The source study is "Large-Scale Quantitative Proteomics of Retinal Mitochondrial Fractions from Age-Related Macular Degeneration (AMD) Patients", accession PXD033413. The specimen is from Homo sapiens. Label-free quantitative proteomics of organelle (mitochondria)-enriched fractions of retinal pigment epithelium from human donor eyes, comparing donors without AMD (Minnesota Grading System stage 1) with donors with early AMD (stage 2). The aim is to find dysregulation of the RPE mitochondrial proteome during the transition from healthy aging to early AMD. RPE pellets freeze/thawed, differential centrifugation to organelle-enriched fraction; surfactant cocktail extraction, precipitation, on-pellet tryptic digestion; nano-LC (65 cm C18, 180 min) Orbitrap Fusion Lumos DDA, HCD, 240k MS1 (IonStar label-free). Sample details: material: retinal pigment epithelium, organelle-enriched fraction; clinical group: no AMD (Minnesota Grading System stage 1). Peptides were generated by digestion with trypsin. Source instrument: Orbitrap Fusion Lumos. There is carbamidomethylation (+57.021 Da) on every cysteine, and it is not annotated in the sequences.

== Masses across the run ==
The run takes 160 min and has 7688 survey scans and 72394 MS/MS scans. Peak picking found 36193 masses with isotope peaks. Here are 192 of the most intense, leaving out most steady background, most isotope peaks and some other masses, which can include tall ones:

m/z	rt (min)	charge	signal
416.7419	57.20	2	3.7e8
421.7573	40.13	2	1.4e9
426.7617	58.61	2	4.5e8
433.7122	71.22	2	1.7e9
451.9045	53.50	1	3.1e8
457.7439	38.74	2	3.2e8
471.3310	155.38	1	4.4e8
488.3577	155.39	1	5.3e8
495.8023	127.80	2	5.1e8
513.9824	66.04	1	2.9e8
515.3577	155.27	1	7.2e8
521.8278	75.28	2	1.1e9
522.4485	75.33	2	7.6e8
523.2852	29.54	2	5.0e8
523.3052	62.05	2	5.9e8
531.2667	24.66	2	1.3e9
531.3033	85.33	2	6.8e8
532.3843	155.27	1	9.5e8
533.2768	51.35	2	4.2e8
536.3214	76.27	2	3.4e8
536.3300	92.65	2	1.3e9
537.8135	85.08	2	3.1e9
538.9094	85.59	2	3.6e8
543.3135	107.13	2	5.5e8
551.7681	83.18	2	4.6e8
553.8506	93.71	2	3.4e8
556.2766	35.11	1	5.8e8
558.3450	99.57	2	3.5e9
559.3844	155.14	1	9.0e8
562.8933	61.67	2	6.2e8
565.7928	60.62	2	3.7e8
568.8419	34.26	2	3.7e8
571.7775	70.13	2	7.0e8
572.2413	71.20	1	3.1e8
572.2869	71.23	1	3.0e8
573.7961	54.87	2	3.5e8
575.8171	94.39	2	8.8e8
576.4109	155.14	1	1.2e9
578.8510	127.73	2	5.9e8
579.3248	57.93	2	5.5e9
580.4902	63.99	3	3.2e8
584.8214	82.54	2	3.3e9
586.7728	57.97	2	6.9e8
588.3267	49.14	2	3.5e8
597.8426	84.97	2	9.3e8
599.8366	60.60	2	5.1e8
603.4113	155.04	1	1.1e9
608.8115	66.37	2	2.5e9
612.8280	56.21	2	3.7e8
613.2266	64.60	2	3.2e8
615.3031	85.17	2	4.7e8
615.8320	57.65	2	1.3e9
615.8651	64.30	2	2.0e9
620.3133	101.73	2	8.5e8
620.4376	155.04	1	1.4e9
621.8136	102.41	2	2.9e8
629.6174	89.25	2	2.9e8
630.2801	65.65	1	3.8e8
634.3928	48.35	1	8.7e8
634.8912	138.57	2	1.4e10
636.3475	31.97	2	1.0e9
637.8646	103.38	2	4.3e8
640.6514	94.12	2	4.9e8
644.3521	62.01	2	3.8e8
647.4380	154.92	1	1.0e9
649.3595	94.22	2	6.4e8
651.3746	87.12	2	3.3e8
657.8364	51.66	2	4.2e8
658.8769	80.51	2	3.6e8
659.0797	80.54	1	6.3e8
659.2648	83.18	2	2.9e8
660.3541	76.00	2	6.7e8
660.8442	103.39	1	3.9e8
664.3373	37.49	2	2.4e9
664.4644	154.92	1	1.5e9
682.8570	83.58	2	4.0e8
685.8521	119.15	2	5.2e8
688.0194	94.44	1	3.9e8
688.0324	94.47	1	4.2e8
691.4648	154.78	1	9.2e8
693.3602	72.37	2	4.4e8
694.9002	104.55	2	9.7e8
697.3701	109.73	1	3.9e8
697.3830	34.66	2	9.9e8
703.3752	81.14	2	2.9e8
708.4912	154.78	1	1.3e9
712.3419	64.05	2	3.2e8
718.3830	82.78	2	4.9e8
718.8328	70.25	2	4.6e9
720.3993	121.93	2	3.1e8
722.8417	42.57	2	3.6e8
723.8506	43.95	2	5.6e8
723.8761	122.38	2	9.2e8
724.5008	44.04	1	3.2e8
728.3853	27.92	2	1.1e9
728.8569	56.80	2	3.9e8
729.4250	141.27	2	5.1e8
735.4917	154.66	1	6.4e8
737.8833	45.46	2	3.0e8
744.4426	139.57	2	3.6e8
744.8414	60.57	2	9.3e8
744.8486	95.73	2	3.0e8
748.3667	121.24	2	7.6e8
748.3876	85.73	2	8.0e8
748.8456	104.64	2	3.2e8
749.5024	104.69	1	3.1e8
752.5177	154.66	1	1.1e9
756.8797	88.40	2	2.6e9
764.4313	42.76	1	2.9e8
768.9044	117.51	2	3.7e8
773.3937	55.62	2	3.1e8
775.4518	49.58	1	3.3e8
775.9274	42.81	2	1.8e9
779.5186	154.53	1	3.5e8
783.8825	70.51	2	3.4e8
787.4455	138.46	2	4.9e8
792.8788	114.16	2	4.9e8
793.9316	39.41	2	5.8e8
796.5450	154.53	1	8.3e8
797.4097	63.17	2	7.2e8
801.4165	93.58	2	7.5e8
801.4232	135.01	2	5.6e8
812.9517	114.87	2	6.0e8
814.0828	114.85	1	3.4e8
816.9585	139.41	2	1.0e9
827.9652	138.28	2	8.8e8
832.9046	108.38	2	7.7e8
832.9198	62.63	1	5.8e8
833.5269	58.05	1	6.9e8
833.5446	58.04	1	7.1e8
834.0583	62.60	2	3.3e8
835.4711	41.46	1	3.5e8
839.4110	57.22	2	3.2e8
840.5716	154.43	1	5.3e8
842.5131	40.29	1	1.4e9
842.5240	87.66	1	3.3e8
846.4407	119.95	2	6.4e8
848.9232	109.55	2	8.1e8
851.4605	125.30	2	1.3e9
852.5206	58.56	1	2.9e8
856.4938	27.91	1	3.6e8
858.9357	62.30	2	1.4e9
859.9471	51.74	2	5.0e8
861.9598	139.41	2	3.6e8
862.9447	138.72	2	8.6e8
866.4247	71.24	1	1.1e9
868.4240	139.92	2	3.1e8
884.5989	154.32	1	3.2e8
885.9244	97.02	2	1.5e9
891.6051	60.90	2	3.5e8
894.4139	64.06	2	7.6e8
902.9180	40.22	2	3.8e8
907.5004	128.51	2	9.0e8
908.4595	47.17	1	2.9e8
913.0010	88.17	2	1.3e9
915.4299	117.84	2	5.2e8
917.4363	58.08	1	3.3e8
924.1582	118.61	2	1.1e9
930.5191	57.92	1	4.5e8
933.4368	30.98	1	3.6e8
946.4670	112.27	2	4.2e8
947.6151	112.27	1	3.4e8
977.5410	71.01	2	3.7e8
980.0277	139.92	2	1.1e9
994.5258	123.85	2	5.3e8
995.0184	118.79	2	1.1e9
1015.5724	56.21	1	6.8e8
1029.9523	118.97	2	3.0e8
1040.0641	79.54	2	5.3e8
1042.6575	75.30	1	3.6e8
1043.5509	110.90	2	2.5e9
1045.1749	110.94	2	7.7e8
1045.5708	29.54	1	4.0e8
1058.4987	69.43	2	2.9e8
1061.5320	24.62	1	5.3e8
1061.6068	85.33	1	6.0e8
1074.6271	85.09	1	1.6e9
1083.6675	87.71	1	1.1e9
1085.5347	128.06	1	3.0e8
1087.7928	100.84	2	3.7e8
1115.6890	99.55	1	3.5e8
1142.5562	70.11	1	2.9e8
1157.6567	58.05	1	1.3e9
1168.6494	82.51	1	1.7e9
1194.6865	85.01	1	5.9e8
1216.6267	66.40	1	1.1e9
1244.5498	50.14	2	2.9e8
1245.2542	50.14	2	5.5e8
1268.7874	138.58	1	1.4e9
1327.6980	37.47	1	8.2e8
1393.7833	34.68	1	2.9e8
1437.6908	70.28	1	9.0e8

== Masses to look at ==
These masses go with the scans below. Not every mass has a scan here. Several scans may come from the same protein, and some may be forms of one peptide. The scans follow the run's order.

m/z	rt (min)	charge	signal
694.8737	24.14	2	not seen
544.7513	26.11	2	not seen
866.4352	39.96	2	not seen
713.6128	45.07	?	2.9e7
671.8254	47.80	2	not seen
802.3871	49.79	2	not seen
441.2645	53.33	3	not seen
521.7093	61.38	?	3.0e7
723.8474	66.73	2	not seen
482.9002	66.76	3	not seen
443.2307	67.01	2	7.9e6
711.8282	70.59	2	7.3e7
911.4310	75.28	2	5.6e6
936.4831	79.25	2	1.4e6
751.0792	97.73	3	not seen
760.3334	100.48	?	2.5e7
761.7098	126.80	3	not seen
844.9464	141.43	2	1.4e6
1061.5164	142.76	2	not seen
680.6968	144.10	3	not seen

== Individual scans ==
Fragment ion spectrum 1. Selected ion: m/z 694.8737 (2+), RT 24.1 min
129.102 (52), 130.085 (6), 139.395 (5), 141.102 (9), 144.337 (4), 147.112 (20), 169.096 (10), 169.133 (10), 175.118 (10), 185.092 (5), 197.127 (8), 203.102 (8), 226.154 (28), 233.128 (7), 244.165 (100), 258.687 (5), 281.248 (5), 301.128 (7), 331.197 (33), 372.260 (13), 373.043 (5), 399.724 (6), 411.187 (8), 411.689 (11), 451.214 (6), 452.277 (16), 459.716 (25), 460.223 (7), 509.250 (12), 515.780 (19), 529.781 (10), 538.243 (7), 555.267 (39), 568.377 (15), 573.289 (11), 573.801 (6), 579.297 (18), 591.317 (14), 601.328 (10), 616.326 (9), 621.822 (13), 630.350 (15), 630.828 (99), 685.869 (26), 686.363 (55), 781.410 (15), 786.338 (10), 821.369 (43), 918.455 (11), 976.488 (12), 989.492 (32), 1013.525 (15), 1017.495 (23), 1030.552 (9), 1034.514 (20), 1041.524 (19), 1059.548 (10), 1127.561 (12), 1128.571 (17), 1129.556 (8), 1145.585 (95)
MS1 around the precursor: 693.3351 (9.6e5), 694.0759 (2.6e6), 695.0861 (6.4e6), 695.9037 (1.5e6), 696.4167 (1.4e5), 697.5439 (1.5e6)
Best match: RPWDHEPVKPK
Certainty: secure, 99%
Could also be: n/a
Protein: Prolyl 3-hydroxylase 3 (P3H3, Q8IVL6)
Labelled peaks: 129.102 (y1-H2O+); 130.085 (y1-NH3+); 147.112 (y1+); 169.133 (int PV-CO); 197.127 (int PV); 226.154 (y2-H2O+); 244.165 (y2+); 372.260 (y3+); 411.187 (b6++); 459.716 (b7++); 509.250 (b8++); 538.243 (b4-NH3+); 555.267 (b4+); 568.377 (y5+); 573.289 (b9++); 621.822 (b10++); 685.869 (precursor-H2O++); 686.363 (precursor-NH3++); 821.369 (b6+); 989.492 (a8+); 1017.495 (b8+); 1145.585 (b9+)

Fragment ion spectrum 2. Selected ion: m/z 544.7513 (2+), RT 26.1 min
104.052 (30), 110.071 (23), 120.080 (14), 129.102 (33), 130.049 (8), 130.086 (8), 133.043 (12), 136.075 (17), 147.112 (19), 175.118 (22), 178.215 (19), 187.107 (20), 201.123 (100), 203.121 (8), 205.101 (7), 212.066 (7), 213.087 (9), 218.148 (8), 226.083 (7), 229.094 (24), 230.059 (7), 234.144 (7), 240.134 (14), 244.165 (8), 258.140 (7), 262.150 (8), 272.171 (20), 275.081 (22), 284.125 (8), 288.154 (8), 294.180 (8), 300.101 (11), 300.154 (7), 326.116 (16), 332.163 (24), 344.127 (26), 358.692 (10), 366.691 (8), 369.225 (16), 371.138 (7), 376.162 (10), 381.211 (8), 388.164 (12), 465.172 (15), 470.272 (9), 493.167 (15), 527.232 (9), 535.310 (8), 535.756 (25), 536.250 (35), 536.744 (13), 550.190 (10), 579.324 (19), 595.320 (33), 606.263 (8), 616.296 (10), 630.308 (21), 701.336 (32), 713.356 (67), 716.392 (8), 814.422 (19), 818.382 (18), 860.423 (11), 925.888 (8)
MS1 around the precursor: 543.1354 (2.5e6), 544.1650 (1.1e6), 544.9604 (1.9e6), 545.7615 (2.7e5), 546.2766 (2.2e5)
Best match: CNLACTPPR
Certainty: secure, 99%
Could also be: n/a
Protein: Large proline-rich protein BAG6 (BAG6, P46379)
Labelled peaks: 133.043 (a1+); 175.118 (y1+); 272.171 (y2+); 275.081 (b2+); 369.225 (y3+); 371.138 (b3-NH3+); 388.164 (b3+); 470.272 (y4+); 630.308 (y5+); 701.336 (y6+); 814.422 (y7+)

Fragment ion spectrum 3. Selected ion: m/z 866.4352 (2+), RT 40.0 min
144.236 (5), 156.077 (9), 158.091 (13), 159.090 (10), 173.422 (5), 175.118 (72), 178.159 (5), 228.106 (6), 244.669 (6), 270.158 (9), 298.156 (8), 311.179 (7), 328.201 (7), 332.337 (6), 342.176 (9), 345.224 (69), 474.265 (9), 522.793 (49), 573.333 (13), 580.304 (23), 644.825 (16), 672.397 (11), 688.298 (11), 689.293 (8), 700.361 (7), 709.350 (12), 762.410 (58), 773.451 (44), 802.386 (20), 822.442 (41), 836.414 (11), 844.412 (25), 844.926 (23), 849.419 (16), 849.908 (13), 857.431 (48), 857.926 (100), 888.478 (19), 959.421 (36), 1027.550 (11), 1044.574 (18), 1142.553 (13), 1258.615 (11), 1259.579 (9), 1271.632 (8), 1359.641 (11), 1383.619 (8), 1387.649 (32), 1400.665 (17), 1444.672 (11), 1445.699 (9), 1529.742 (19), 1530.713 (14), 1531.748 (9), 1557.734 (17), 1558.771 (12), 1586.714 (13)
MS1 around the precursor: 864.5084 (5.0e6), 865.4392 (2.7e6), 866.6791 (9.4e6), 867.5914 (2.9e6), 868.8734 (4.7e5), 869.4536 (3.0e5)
Best match: KWEEDRDTVVEGLR
Certainty: secure, 99%
Could also be: n/a
Protein: 1-acyl-sn-glycerol-3-phosphate acyltransferase gamma (AGPAT3, Q9NRZ7)
Labelled peaks: 158.091 (y1-NH3+); 159.090 (immonium W); 175.118 (y1+); 298.156 (b2-NH3+); 328.201 (y3-NH3+); 345.224 (y3+); 474.265 (y4+); 522.793 (y9++); 573.333 (y5+); 580.304 (y10++); 644.825 (y11++); 672.397 (y6+); 688.298 (b5+); 709.350 (y12++); 773.451 (y7+); 802.386 (y13++); 857.431 (precursor-H2O++); 857.926 (precursor-NH3++); 888.478 (y8+); 959.421 (b7+); 1027.550 (y9-NH3+); 1044.574 (y9+); 1258.615 (b10+); 1271.632 (y11-NH3+); 1387.649 (b11+); 1400.665 (y12-NH3+); 1444.672 (b12+); 1557.734 (b13+)

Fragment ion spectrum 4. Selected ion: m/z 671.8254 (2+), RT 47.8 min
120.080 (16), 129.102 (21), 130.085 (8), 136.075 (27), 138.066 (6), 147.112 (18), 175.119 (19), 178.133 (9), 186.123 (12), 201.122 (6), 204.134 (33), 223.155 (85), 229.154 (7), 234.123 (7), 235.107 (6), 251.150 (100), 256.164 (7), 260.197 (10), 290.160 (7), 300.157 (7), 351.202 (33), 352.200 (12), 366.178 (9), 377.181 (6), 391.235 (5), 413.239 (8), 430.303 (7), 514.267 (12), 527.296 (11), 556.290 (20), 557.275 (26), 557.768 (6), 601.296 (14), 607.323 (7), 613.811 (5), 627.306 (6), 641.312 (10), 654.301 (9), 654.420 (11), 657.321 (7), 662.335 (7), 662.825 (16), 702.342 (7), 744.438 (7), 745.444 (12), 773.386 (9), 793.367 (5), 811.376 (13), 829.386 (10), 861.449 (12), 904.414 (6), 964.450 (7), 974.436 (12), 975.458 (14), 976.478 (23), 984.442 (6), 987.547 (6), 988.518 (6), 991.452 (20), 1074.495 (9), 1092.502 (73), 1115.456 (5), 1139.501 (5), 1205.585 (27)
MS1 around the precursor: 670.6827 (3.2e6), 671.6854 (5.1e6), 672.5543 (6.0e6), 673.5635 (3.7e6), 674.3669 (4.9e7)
Best match: HLTSMATSYFGK
Certainty: secure, 99%
Could also be: n/a
Protein: Golgi apparatus membrane protein TVP23 homolog B (TVP23B, Q9NYZ1) (or a close relative)
Labelled peaks: 120.080 (immonium F); 129.102 (y1-H2O+); 130.085 (y1-NH3+); 136.075 (immonium Y); 147.112 (y1+); 186.123 (y2-H2O+); 204.134 (y2+); 223.155 (a2+); 251.150 (b2+); 351.202 (y3+); 352.200 (b3+); 514.267 (y4+); 601.296 (y5+); 641.312 (b6+); 662.825 (precursor-H2O++); 702.342 (y6+); 773.386 (y7+); 811.376 (b8-H2O+); 829.386 (b8+); 904.414 (y8+); 974.436 (b9-H2O+); 991.452 (y9+); 1074.495 (y10-H2O+); 1092.502 (y10+); 1205.585 (y11+)

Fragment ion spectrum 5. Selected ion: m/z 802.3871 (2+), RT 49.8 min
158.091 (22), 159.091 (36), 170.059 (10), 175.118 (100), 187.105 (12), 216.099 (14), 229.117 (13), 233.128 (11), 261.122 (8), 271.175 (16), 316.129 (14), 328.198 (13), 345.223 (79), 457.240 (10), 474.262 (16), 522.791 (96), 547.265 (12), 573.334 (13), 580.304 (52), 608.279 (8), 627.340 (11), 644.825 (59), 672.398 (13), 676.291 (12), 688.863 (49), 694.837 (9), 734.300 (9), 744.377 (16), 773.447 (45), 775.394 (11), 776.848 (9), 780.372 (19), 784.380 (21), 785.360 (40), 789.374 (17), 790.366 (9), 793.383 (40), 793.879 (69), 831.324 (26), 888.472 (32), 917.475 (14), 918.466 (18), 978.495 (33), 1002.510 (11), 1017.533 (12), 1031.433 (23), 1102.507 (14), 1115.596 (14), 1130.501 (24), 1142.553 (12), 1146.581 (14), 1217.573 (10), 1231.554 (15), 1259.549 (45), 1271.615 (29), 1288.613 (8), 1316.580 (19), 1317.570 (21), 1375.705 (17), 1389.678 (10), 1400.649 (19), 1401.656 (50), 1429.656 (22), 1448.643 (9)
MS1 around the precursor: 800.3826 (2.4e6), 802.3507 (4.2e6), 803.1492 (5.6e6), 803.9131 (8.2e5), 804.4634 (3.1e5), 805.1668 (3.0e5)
Relative to scan 3, the neutral mass is about 128.10 Da lighter. Recurring here: that scan's y4+, y5+, y6+, y7+, y8+, y9++, y10++ and y11++. Moved by the same mass: scan 3's b7+ to 831.324 (b6+ here), b10+ to 1130.501 (b9+ here), b11+ to 1259.549 (b10+ here), b12+ to 1316.580 (b11+ here), b13+ to 1429.656 (b12+ here).
Best match: WEEDRDTVVEGLR
Certainty: secure, 99%
Could also be: n/a
Protein: 1-acyl-sn-glycerol-3-phosphate acyltransferase gamma (AGPAT3, Q9NRZ7)
Labelled peaks: 158.091 (y1-NH3+); 159.091 (immonium W); 175.118 (y1+); 229.117 (int VE); 271.175 (y2-NH3+); 316.129 (b2+); 328.198 (y3-NH3+); 345.223 (y3+); 457.240 (y4-NH3+); 474.262 (y4+); 522.791 (y9++); 573.334 (y5+); 580.304 (y10++); 644.825 (y11++); 672.398 (y6+); 773.447 (y7+); 793.383 (precursor-H2O++); 793.879 (precursor-NH3++); 831.324 (b6+); 888.472 (y8+); 1031.433 (b8+); 1102.507 (a9+); 1130.501 (b9+); 1231.554 (a10+); 1259.549 (b10+); 1271.615 (y11-NH3+); 1316.580 (b11+); 1400.649 (y12-NH3+); 1401.656 (a12+); 1429.656 (b12+)

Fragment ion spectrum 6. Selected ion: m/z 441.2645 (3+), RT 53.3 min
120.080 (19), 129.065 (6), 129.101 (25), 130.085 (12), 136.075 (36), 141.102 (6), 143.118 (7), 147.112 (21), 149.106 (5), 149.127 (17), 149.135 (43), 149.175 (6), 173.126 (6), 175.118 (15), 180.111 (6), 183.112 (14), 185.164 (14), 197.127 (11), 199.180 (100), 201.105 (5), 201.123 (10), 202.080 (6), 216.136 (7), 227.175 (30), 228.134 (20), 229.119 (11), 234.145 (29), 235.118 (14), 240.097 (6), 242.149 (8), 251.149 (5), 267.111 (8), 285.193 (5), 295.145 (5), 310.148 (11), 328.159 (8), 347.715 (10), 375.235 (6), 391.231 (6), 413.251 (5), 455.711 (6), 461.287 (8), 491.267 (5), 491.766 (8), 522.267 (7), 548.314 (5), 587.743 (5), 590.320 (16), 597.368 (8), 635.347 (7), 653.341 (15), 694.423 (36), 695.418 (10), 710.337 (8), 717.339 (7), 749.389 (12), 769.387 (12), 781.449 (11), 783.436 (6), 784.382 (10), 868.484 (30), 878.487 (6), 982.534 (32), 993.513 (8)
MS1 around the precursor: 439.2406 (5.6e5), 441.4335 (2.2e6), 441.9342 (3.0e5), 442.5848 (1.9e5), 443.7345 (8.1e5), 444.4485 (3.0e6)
Best match: LIINSSPHLISK
Certainty: secure, 99%
Could also be: n/a
Protein: Putative pre-mRNA-splicing factor ATP-dependent RNA helicase DHX32 (DHX32, Q7L7V1)
Labelled peaks: 129.101 (y1-H2O+); 130.085 (y1-NH3+); 147.112 (y1+); 199.180 (a2+); 216.136 (y2-H2O+); 227.175 (b2+); 234.145 (y2+); 347.715 (y6++); 391.231 (y7++); 461.287 (int PHLI); 491.766 (y9++); 548.314 (y10++); 597.368 (y5+); 694.423 (y6+); 781.449 (y7+); 868.484 (y8+); 982.534 (y9+)

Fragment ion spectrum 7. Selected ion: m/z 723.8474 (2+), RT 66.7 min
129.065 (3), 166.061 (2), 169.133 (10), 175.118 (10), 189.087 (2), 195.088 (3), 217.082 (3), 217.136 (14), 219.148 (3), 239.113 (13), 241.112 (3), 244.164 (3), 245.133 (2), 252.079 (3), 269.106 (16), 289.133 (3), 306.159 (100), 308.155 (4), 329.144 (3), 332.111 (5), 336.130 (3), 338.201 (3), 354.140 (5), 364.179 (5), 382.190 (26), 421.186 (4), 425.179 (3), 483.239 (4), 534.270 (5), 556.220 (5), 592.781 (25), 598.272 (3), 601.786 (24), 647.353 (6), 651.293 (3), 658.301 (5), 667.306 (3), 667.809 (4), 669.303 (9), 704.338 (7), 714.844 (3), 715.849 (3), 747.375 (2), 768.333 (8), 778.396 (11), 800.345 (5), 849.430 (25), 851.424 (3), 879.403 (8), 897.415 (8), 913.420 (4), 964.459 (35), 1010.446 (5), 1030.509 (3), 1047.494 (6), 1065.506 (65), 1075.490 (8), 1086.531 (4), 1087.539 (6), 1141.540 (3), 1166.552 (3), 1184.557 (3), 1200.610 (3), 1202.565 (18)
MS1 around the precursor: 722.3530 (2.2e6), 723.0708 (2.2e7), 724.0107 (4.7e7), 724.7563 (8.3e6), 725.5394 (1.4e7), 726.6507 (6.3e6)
Best match: IMHTDAMIIDMR
Certainty: secure, 99%
Could also be: n/a
Protein: Retinol-binding protein 3 (RBP3, P10745)
Labelled peaks: 175.118 (y1+); 189.087 (int TD-CO); 217.082 (int TD); 217.136 (a2+); 239.113 (int HT); 241.112 (int MH-CO); 245.133 (b2+); 269.106 (int MH); 289.133 (y2-NH3+); 306.159 (y2+); 336.130 (int HTD-H2O); 354.140 (int HTD); 364.179 (b3-H2O+); 382.190 (b3+); 421.186 (y3+); 425.179 (int HTDA); 483.239 (b4+); 534.270 (y4+); 592.781 (y10-H2O++); 601.786 (y10++); 647.353 (y5+); 651.293 (b6-H2O+); 658.301 (y11-H2O++); 667.306 (y11++); 667.809 (y11++ M+1); 669.303 (b6+); 714.844 (precursor-H2O++); 778.396 (y6+); 800.345 (b7+); 849.430 (y7+); 913.420 (b8+); 964.459 (y8+); 1047.494 (y9-H2O+); 1065.506 (y9+); 1141.540 (b10+); 1184.557 (y10-H2O+); 1202.565 (y10+)

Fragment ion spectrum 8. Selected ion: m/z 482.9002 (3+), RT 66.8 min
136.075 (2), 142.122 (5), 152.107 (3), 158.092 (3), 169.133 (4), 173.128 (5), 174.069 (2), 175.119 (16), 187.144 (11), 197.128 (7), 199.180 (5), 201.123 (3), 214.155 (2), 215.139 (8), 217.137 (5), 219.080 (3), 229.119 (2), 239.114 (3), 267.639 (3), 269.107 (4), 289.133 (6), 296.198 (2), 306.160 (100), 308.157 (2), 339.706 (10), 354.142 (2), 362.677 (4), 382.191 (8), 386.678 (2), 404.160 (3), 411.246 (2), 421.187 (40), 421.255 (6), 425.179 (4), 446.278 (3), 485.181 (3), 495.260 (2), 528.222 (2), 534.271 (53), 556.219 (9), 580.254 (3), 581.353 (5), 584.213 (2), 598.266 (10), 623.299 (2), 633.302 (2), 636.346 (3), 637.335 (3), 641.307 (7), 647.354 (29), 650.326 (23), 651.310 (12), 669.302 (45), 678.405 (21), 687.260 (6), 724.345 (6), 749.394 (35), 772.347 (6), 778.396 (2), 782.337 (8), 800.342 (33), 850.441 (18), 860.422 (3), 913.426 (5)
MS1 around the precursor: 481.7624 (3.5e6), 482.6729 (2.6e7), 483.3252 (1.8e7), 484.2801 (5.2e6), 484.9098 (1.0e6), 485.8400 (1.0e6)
Same neutral mass as scan 7, at another charge and at about the same time. The peaks in common include that scan's b7+, b8+, y1+, y2+, y3+, y4+, y5+ and y6+.
Best match: IMHTDAMIIDMR
Certainty: secure, 99%
Could also be: n/a
Protein: Retinol-binding protein 3 (RBP3, P10745)
Labelled peaks: 158.092 (y1-NH3+); 175.119 (y1+); 201.123 (int ID-CO); 217.137 (a2+); 229.119 (int ID); 239.114 (int HT); 267.639 (y4++); 269.107 (int MH); 289.133 (y2-NH3+); 306.160 (y2+); 354.142 (int HTD); 382.191 (b3+); 404.160 (y3-NH3+); 421.187 (y3+); 425.179 (int HTDA); 485.181 (int MHTD); 534.271 (y4+); 580.254 (b5-H2O+); 598.266 (b5+); 641.307 (a6+); 647.354 (y5+); 669.302 (b6+); 772.347 (a7+); 778.396 (y6+); 782.337 (b7-H2O+); 800.342 (b7+); 913.426 (b8+)

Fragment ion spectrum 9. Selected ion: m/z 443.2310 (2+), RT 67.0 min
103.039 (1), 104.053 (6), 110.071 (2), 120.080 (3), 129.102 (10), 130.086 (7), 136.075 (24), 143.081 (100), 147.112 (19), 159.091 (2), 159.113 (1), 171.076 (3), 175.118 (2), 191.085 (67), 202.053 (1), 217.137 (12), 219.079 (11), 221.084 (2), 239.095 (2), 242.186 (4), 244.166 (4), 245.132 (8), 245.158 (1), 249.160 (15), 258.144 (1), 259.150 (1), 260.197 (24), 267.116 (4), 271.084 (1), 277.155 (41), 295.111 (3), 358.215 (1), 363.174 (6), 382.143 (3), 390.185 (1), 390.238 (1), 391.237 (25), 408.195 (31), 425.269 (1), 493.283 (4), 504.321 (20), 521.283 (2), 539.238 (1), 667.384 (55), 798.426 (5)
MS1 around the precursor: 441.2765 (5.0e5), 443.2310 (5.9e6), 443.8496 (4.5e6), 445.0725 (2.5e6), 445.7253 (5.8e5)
Best match: SMYLMIK
Certainty: secure, 99%
Could also be: n/a
Protein: Dehydrogenase/reductase SDR family member 6 (BDH2, Q9BUT1)
Labelled peaks: 104.053 (immonium M); 129.102 (y1-H2O+); 130.086 (y1-NH3+); 136.075 (immonium Y); 147.112 (y1+); 191.085 (a2+); 217.137 (int LM-CO); 219.079 (b2+); 242.186 (y2-H2O+); 245.132 (int LM); 249.160 (int YL-CO); 260.197 (y2+); 267.116 (int MY-CO); 277.155 (int YL); 295.111 (int MY); 358.215 (int LMI); 382.143 (b3+); 391.237 (y3+); 408.195 (int MYL); 504.321 (y4+); 521.283 (int YLMI); 539.238 (int MYLM); 667.384 (y5+); 798.426 (y6+)

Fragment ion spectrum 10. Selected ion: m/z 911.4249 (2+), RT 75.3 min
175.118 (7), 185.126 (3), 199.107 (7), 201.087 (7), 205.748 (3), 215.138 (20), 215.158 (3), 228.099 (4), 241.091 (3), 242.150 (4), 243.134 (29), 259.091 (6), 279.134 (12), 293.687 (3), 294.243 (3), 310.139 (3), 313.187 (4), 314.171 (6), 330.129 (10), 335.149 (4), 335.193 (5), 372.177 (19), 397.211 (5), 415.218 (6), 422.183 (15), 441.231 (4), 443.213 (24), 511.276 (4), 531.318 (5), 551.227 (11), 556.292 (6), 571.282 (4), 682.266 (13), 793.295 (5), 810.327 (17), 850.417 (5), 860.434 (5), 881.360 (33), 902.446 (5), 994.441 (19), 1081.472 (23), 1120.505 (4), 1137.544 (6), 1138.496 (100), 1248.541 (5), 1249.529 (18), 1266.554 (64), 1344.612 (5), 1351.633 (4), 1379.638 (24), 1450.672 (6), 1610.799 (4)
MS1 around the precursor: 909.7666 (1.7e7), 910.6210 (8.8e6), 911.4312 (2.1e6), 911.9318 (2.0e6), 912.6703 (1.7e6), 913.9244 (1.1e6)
Best match: LEEALQGSLAQMESCR
Certainty: secure, 99%
Could also be: n/a
Protein: Prolyl 3-hydroxylase 3 (P3H3, Q8IVL6)
Labelled peaks: 175.118 (y1+); 185.126 (int AL); 201.087 (int EA); 215.138 (a2+); 242.150 (int LQ); 243.134 (b2+); 259.091 (int EE); 313.187 (int ALQ); 314.171 (int EAL); 330.129 (int EEA); 335.149 (y2+); 372.177 (b3+); 415.218 (a4+); 422.183 (y3+); 443.213 (b4+); 551.227 (y4+); 556.292 (b5+); 682.266 (y5+); 793.295 (y6-NH3+); 810.327 (y6+); 881.360 (y7+); 994.441 (y8+); 1081.472 (y9+); 1138.496 (y10+); 1248.541 (y11-H2O+); 1249.529 (y11-NH3+); 1266.554 (y11+); 1379.638 (y12+); 1450.672 (y13+)

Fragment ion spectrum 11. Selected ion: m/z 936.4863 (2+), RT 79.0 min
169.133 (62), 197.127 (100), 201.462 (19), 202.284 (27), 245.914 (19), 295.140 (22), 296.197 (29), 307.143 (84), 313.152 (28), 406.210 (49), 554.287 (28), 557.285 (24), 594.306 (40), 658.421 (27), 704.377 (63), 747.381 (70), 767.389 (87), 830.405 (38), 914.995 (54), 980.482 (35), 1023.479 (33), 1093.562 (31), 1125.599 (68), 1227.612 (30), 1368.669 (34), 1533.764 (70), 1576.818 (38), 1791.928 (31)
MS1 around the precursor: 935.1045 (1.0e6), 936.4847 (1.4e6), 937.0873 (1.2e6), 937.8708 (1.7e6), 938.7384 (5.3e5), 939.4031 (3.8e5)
Best match: unassigned

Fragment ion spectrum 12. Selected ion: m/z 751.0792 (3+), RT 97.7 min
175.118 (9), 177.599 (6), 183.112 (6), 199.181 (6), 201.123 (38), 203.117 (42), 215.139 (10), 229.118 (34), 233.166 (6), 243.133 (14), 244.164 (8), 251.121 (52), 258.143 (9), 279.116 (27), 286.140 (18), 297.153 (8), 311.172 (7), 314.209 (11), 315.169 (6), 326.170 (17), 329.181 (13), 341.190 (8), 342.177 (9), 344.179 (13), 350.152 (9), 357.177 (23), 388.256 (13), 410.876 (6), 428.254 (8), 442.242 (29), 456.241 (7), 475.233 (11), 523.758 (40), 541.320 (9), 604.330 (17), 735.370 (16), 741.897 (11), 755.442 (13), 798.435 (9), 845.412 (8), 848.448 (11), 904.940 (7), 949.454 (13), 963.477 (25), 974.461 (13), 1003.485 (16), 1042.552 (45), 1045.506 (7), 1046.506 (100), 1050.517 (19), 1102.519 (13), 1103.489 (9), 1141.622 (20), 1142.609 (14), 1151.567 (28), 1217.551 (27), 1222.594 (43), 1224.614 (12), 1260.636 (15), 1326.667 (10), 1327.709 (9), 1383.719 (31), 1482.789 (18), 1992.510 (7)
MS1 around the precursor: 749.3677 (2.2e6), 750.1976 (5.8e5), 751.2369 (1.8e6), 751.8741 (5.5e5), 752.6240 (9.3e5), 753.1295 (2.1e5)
Best match: VEGAVSLLVGGQVGTETLVTHGK
Certainty: secure, 99%
Could also be: n/a
Protein: Rhomboid domain-containing protein 3 (RHBDD3, Q9Y3P4)
Labelled peaks: 201.123 (a2+); 229.118 (b2+); 258.143 (a3+); 286.140 (b3+); 314.209 (int SLL); 326.170 (int ETL-H2O); 329.181 (a4+); 341.190 (y3+); 342.177 (int VGGQ); 344.179 (int ETL); 357.177 (b4+); 442.242 (y4+); 456.241 (b5+); 741.897 (y15++); 755.442 (y7+); 798.435 (y16++); 1042.552 (y10+); 1141.622 (y11+); 1383.719 (y14+); 1482.789 (y15+)
Likely interfering peptide: FMATSDLMSELQK (2+, m/z 750.86): 279.116 (b2+); 350.152 (b3+); 388.256 (y3+); 604.330 (y5+); 735.370 (y6+); 848.448 (y7+); 963.477 (y8+); 1050.517 (y9+); 1151.567 (y10+); 1222.594 (y11+)

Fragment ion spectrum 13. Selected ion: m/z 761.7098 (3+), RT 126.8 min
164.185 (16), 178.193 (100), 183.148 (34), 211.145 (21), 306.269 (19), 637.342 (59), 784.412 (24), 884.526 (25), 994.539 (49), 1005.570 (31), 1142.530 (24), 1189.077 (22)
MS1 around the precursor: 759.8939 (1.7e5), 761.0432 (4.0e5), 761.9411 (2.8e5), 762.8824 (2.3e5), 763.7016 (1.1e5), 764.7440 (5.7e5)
Best match: ETEGWHTTSLFPLFPNPGPR
Certainty: uncertain, 60%
Could also be: n/a
Protein: Phospholipid-transporting ATPase ABCA3 (ABCA3, Q99758), if the peptide is right
Labelled peaks: 637.342 (y6+); 784.412 (y7+); 994.539 (y9+); 1142.530 (b10+)

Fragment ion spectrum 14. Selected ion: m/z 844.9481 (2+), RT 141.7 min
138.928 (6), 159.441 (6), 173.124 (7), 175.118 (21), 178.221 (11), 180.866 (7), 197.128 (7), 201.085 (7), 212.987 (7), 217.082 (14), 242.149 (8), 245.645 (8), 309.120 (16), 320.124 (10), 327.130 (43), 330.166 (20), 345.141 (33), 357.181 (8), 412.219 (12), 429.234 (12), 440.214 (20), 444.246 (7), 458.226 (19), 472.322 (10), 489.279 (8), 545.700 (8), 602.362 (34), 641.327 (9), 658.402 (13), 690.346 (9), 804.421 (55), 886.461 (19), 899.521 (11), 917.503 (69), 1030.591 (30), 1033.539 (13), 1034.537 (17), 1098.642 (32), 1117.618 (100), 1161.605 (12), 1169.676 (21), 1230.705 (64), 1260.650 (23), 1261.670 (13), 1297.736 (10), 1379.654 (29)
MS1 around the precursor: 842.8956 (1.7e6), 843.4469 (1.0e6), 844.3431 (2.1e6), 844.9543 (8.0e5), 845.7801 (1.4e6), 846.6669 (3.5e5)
Best match: GDFAQAAQQLWLALR selected as M+1
Certainty: probable, 90%
Could also be: n/a
Protein: Sterol regulatory element-binding protein 1 (SREBF1, P36956)
Labelled peaks: 175.118 (y1+); 320.124 (b3+); 472.322 (y4+); 658.402 (y5+); 1098.642 (y9+); 1169.676 (y10+); 1297.736 (y11+)

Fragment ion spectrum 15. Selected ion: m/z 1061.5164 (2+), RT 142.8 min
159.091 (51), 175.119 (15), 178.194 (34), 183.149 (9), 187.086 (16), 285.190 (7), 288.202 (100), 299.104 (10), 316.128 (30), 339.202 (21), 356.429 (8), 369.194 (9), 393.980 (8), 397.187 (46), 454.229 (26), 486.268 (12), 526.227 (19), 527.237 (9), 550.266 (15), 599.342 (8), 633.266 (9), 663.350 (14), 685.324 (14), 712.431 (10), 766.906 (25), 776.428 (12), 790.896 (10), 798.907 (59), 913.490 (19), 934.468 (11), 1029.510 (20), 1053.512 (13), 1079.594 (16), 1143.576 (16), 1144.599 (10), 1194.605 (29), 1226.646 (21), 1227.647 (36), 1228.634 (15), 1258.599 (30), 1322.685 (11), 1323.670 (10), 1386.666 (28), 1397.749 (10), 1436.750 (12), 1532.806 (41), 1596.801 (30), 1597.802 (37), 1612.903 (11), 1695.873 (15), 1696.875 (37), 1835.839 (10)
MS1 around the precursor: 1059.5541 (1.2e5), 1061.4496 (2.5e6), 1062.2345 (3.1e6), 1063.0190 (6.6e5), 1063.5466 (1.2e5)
Best match: (pyro)-QVWEPLQDTEHLIM(ox)DLR
Certainty: secure, 99%
Could also be: n/a
Protein: Retinol-binding protein 3 (RBP3, P10745)
Labelled peaks: 159.091 (immonium W); 175.119 (y1+); 288.202 (y2+); 316.128 (int WE); 339.202 (int PLQ); 369.194 (a3+); 397.187 (b3+); 454.229 (int PLQD); 486.268 (y4-CH4SO+); 526.227 (b4+); 550.266 (y4+); 663.350 (y5+); 685.324 (y11-NH3++); 712.431 (y6-CH4SO+); 766.906 (y13-CH4SO++); 776.428 (y6+); 798.907 (y13++); 913.490 (y7+); 1029.510 (precursor-CH4SO++); 1143.576 (y9+); 1194.605 (y10-CH4SO+); 1258.599 (y10+); 1386.666 (y11+); 1532.806 (y13-CH4SO+); 1596.801 (y13+); 1597.802 (y13+ M+1)

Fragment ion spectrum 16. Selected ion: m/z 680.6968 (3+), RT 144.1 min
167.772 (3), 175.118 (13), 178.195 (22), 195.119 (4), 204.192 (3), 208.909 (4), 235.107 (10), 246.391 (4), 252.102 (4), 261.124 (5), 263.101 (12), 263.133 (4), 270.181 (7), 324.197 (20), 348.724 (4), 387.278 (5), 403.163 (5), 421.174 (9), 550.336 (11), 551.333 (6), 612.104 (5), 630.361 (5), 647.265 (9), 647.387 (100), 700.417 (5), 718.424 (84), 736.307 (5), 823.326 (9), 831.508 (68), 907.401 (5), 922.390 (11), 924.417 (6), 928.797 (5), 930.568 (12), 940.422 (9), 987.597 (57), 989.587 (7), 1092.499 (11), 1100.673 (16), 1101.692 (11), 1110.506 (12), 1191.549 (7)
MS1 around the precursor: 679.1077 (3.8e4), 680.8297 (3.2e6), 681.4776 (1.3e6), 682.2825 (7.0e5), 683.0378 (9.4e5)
Best match: FDSFADASVLGVLAPYVLR
Certainty: secure, 98%
Could also be: n/a
Protein: Retinol-binding protein 3 (RBP3, P10745)
Labelled peaks: 175.118 (y1+); 235.107 (a2+); 261.124 (int PY); 263.101 (b2+); 270.181 (int VLG); 324.197 (y5++); 387.278 (y3+); 421.174 (int DSFA); 550.336 (y4+); 630.361 (y5-NH3+); 647.387 (y5+); 718.424 (y6+); 736.307 (b7-H2O+); 823.326 (b8-H2O+); 831.508 (y7+); 922.390 (b9-H2O+); 930.568 (y8+); 940.422 (b9+); 987.597 (y9+); 1092.499 (b11-H2O+); 1100.673 (y10+); 1110.506 (b11+); 1191.549 (b12-H2O+)

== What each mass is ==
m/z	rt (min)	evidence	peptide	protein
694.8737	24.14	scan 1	RPWDHEPVKPK	P3H3
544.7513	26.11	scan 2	CNLACTPPR	BAG6
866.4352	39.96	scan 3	KWEEDRDTVVEGLR	AGPAT3
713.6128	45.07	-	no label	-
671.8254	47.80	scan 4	HLTSMATSYFGK	TVP23B (or a close relative)
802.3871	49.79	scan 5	WEEDRDTVVEGLR	AGPAT3
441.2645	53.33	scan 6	LIINSSPHLISK	DHX32
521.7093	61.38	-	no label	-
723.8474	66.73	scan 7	IMHTDAMIIDMR	RBP3
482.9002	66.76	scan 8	IMHTDAMIIDMR	RBP3
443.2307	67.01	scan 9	SMYLMIK	BDH2
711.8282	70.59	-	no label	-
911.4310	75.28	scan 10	LEEALQGSLAQMESCR	P3H3
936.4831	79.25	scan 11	no label	-
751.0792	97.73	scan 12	VEGAVSLLVGGQVGTETLVTHGK	RHBDD3
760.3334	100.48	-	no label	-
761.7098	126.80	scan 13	ETEGWHTTSLFPLFPNPGPR (uncertain)	ABCA3, if the peptide is right
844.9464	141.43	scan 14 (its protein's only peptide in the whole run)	GDFAQAAQQLWLALR selected as M+1	SREBF1 (rests on one peptide)
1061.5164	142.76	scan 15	(pyro)-QVWEPLQDTEHLIM(ox)DLR	RBP3
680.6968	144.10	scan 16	FDSFADASVLGVLAPYVLR	RBP3

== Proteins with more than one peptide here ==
- Scans 1 and 10: 2 peptides of Prolyl 3-hydroxylase 3 (P3H3, Q8IVL6). These scans cover residues 239-254 and 428-438 of its 736 residues.
- Scans 3 and 5: 2 peptides of 1-acyl-sn-glycerol-3-phosphate acyltransferase gamma (AGPAT3, Q9NRZ7). These scans cover residues 147-160 of its 376 residues.
- Scans 7, 8, 15 and 16: 3 peptides of Retinol-binding protein 3 (RBP3, P10745). These scans cover residues 444-479 and 1071-1082 of its 1247 residues.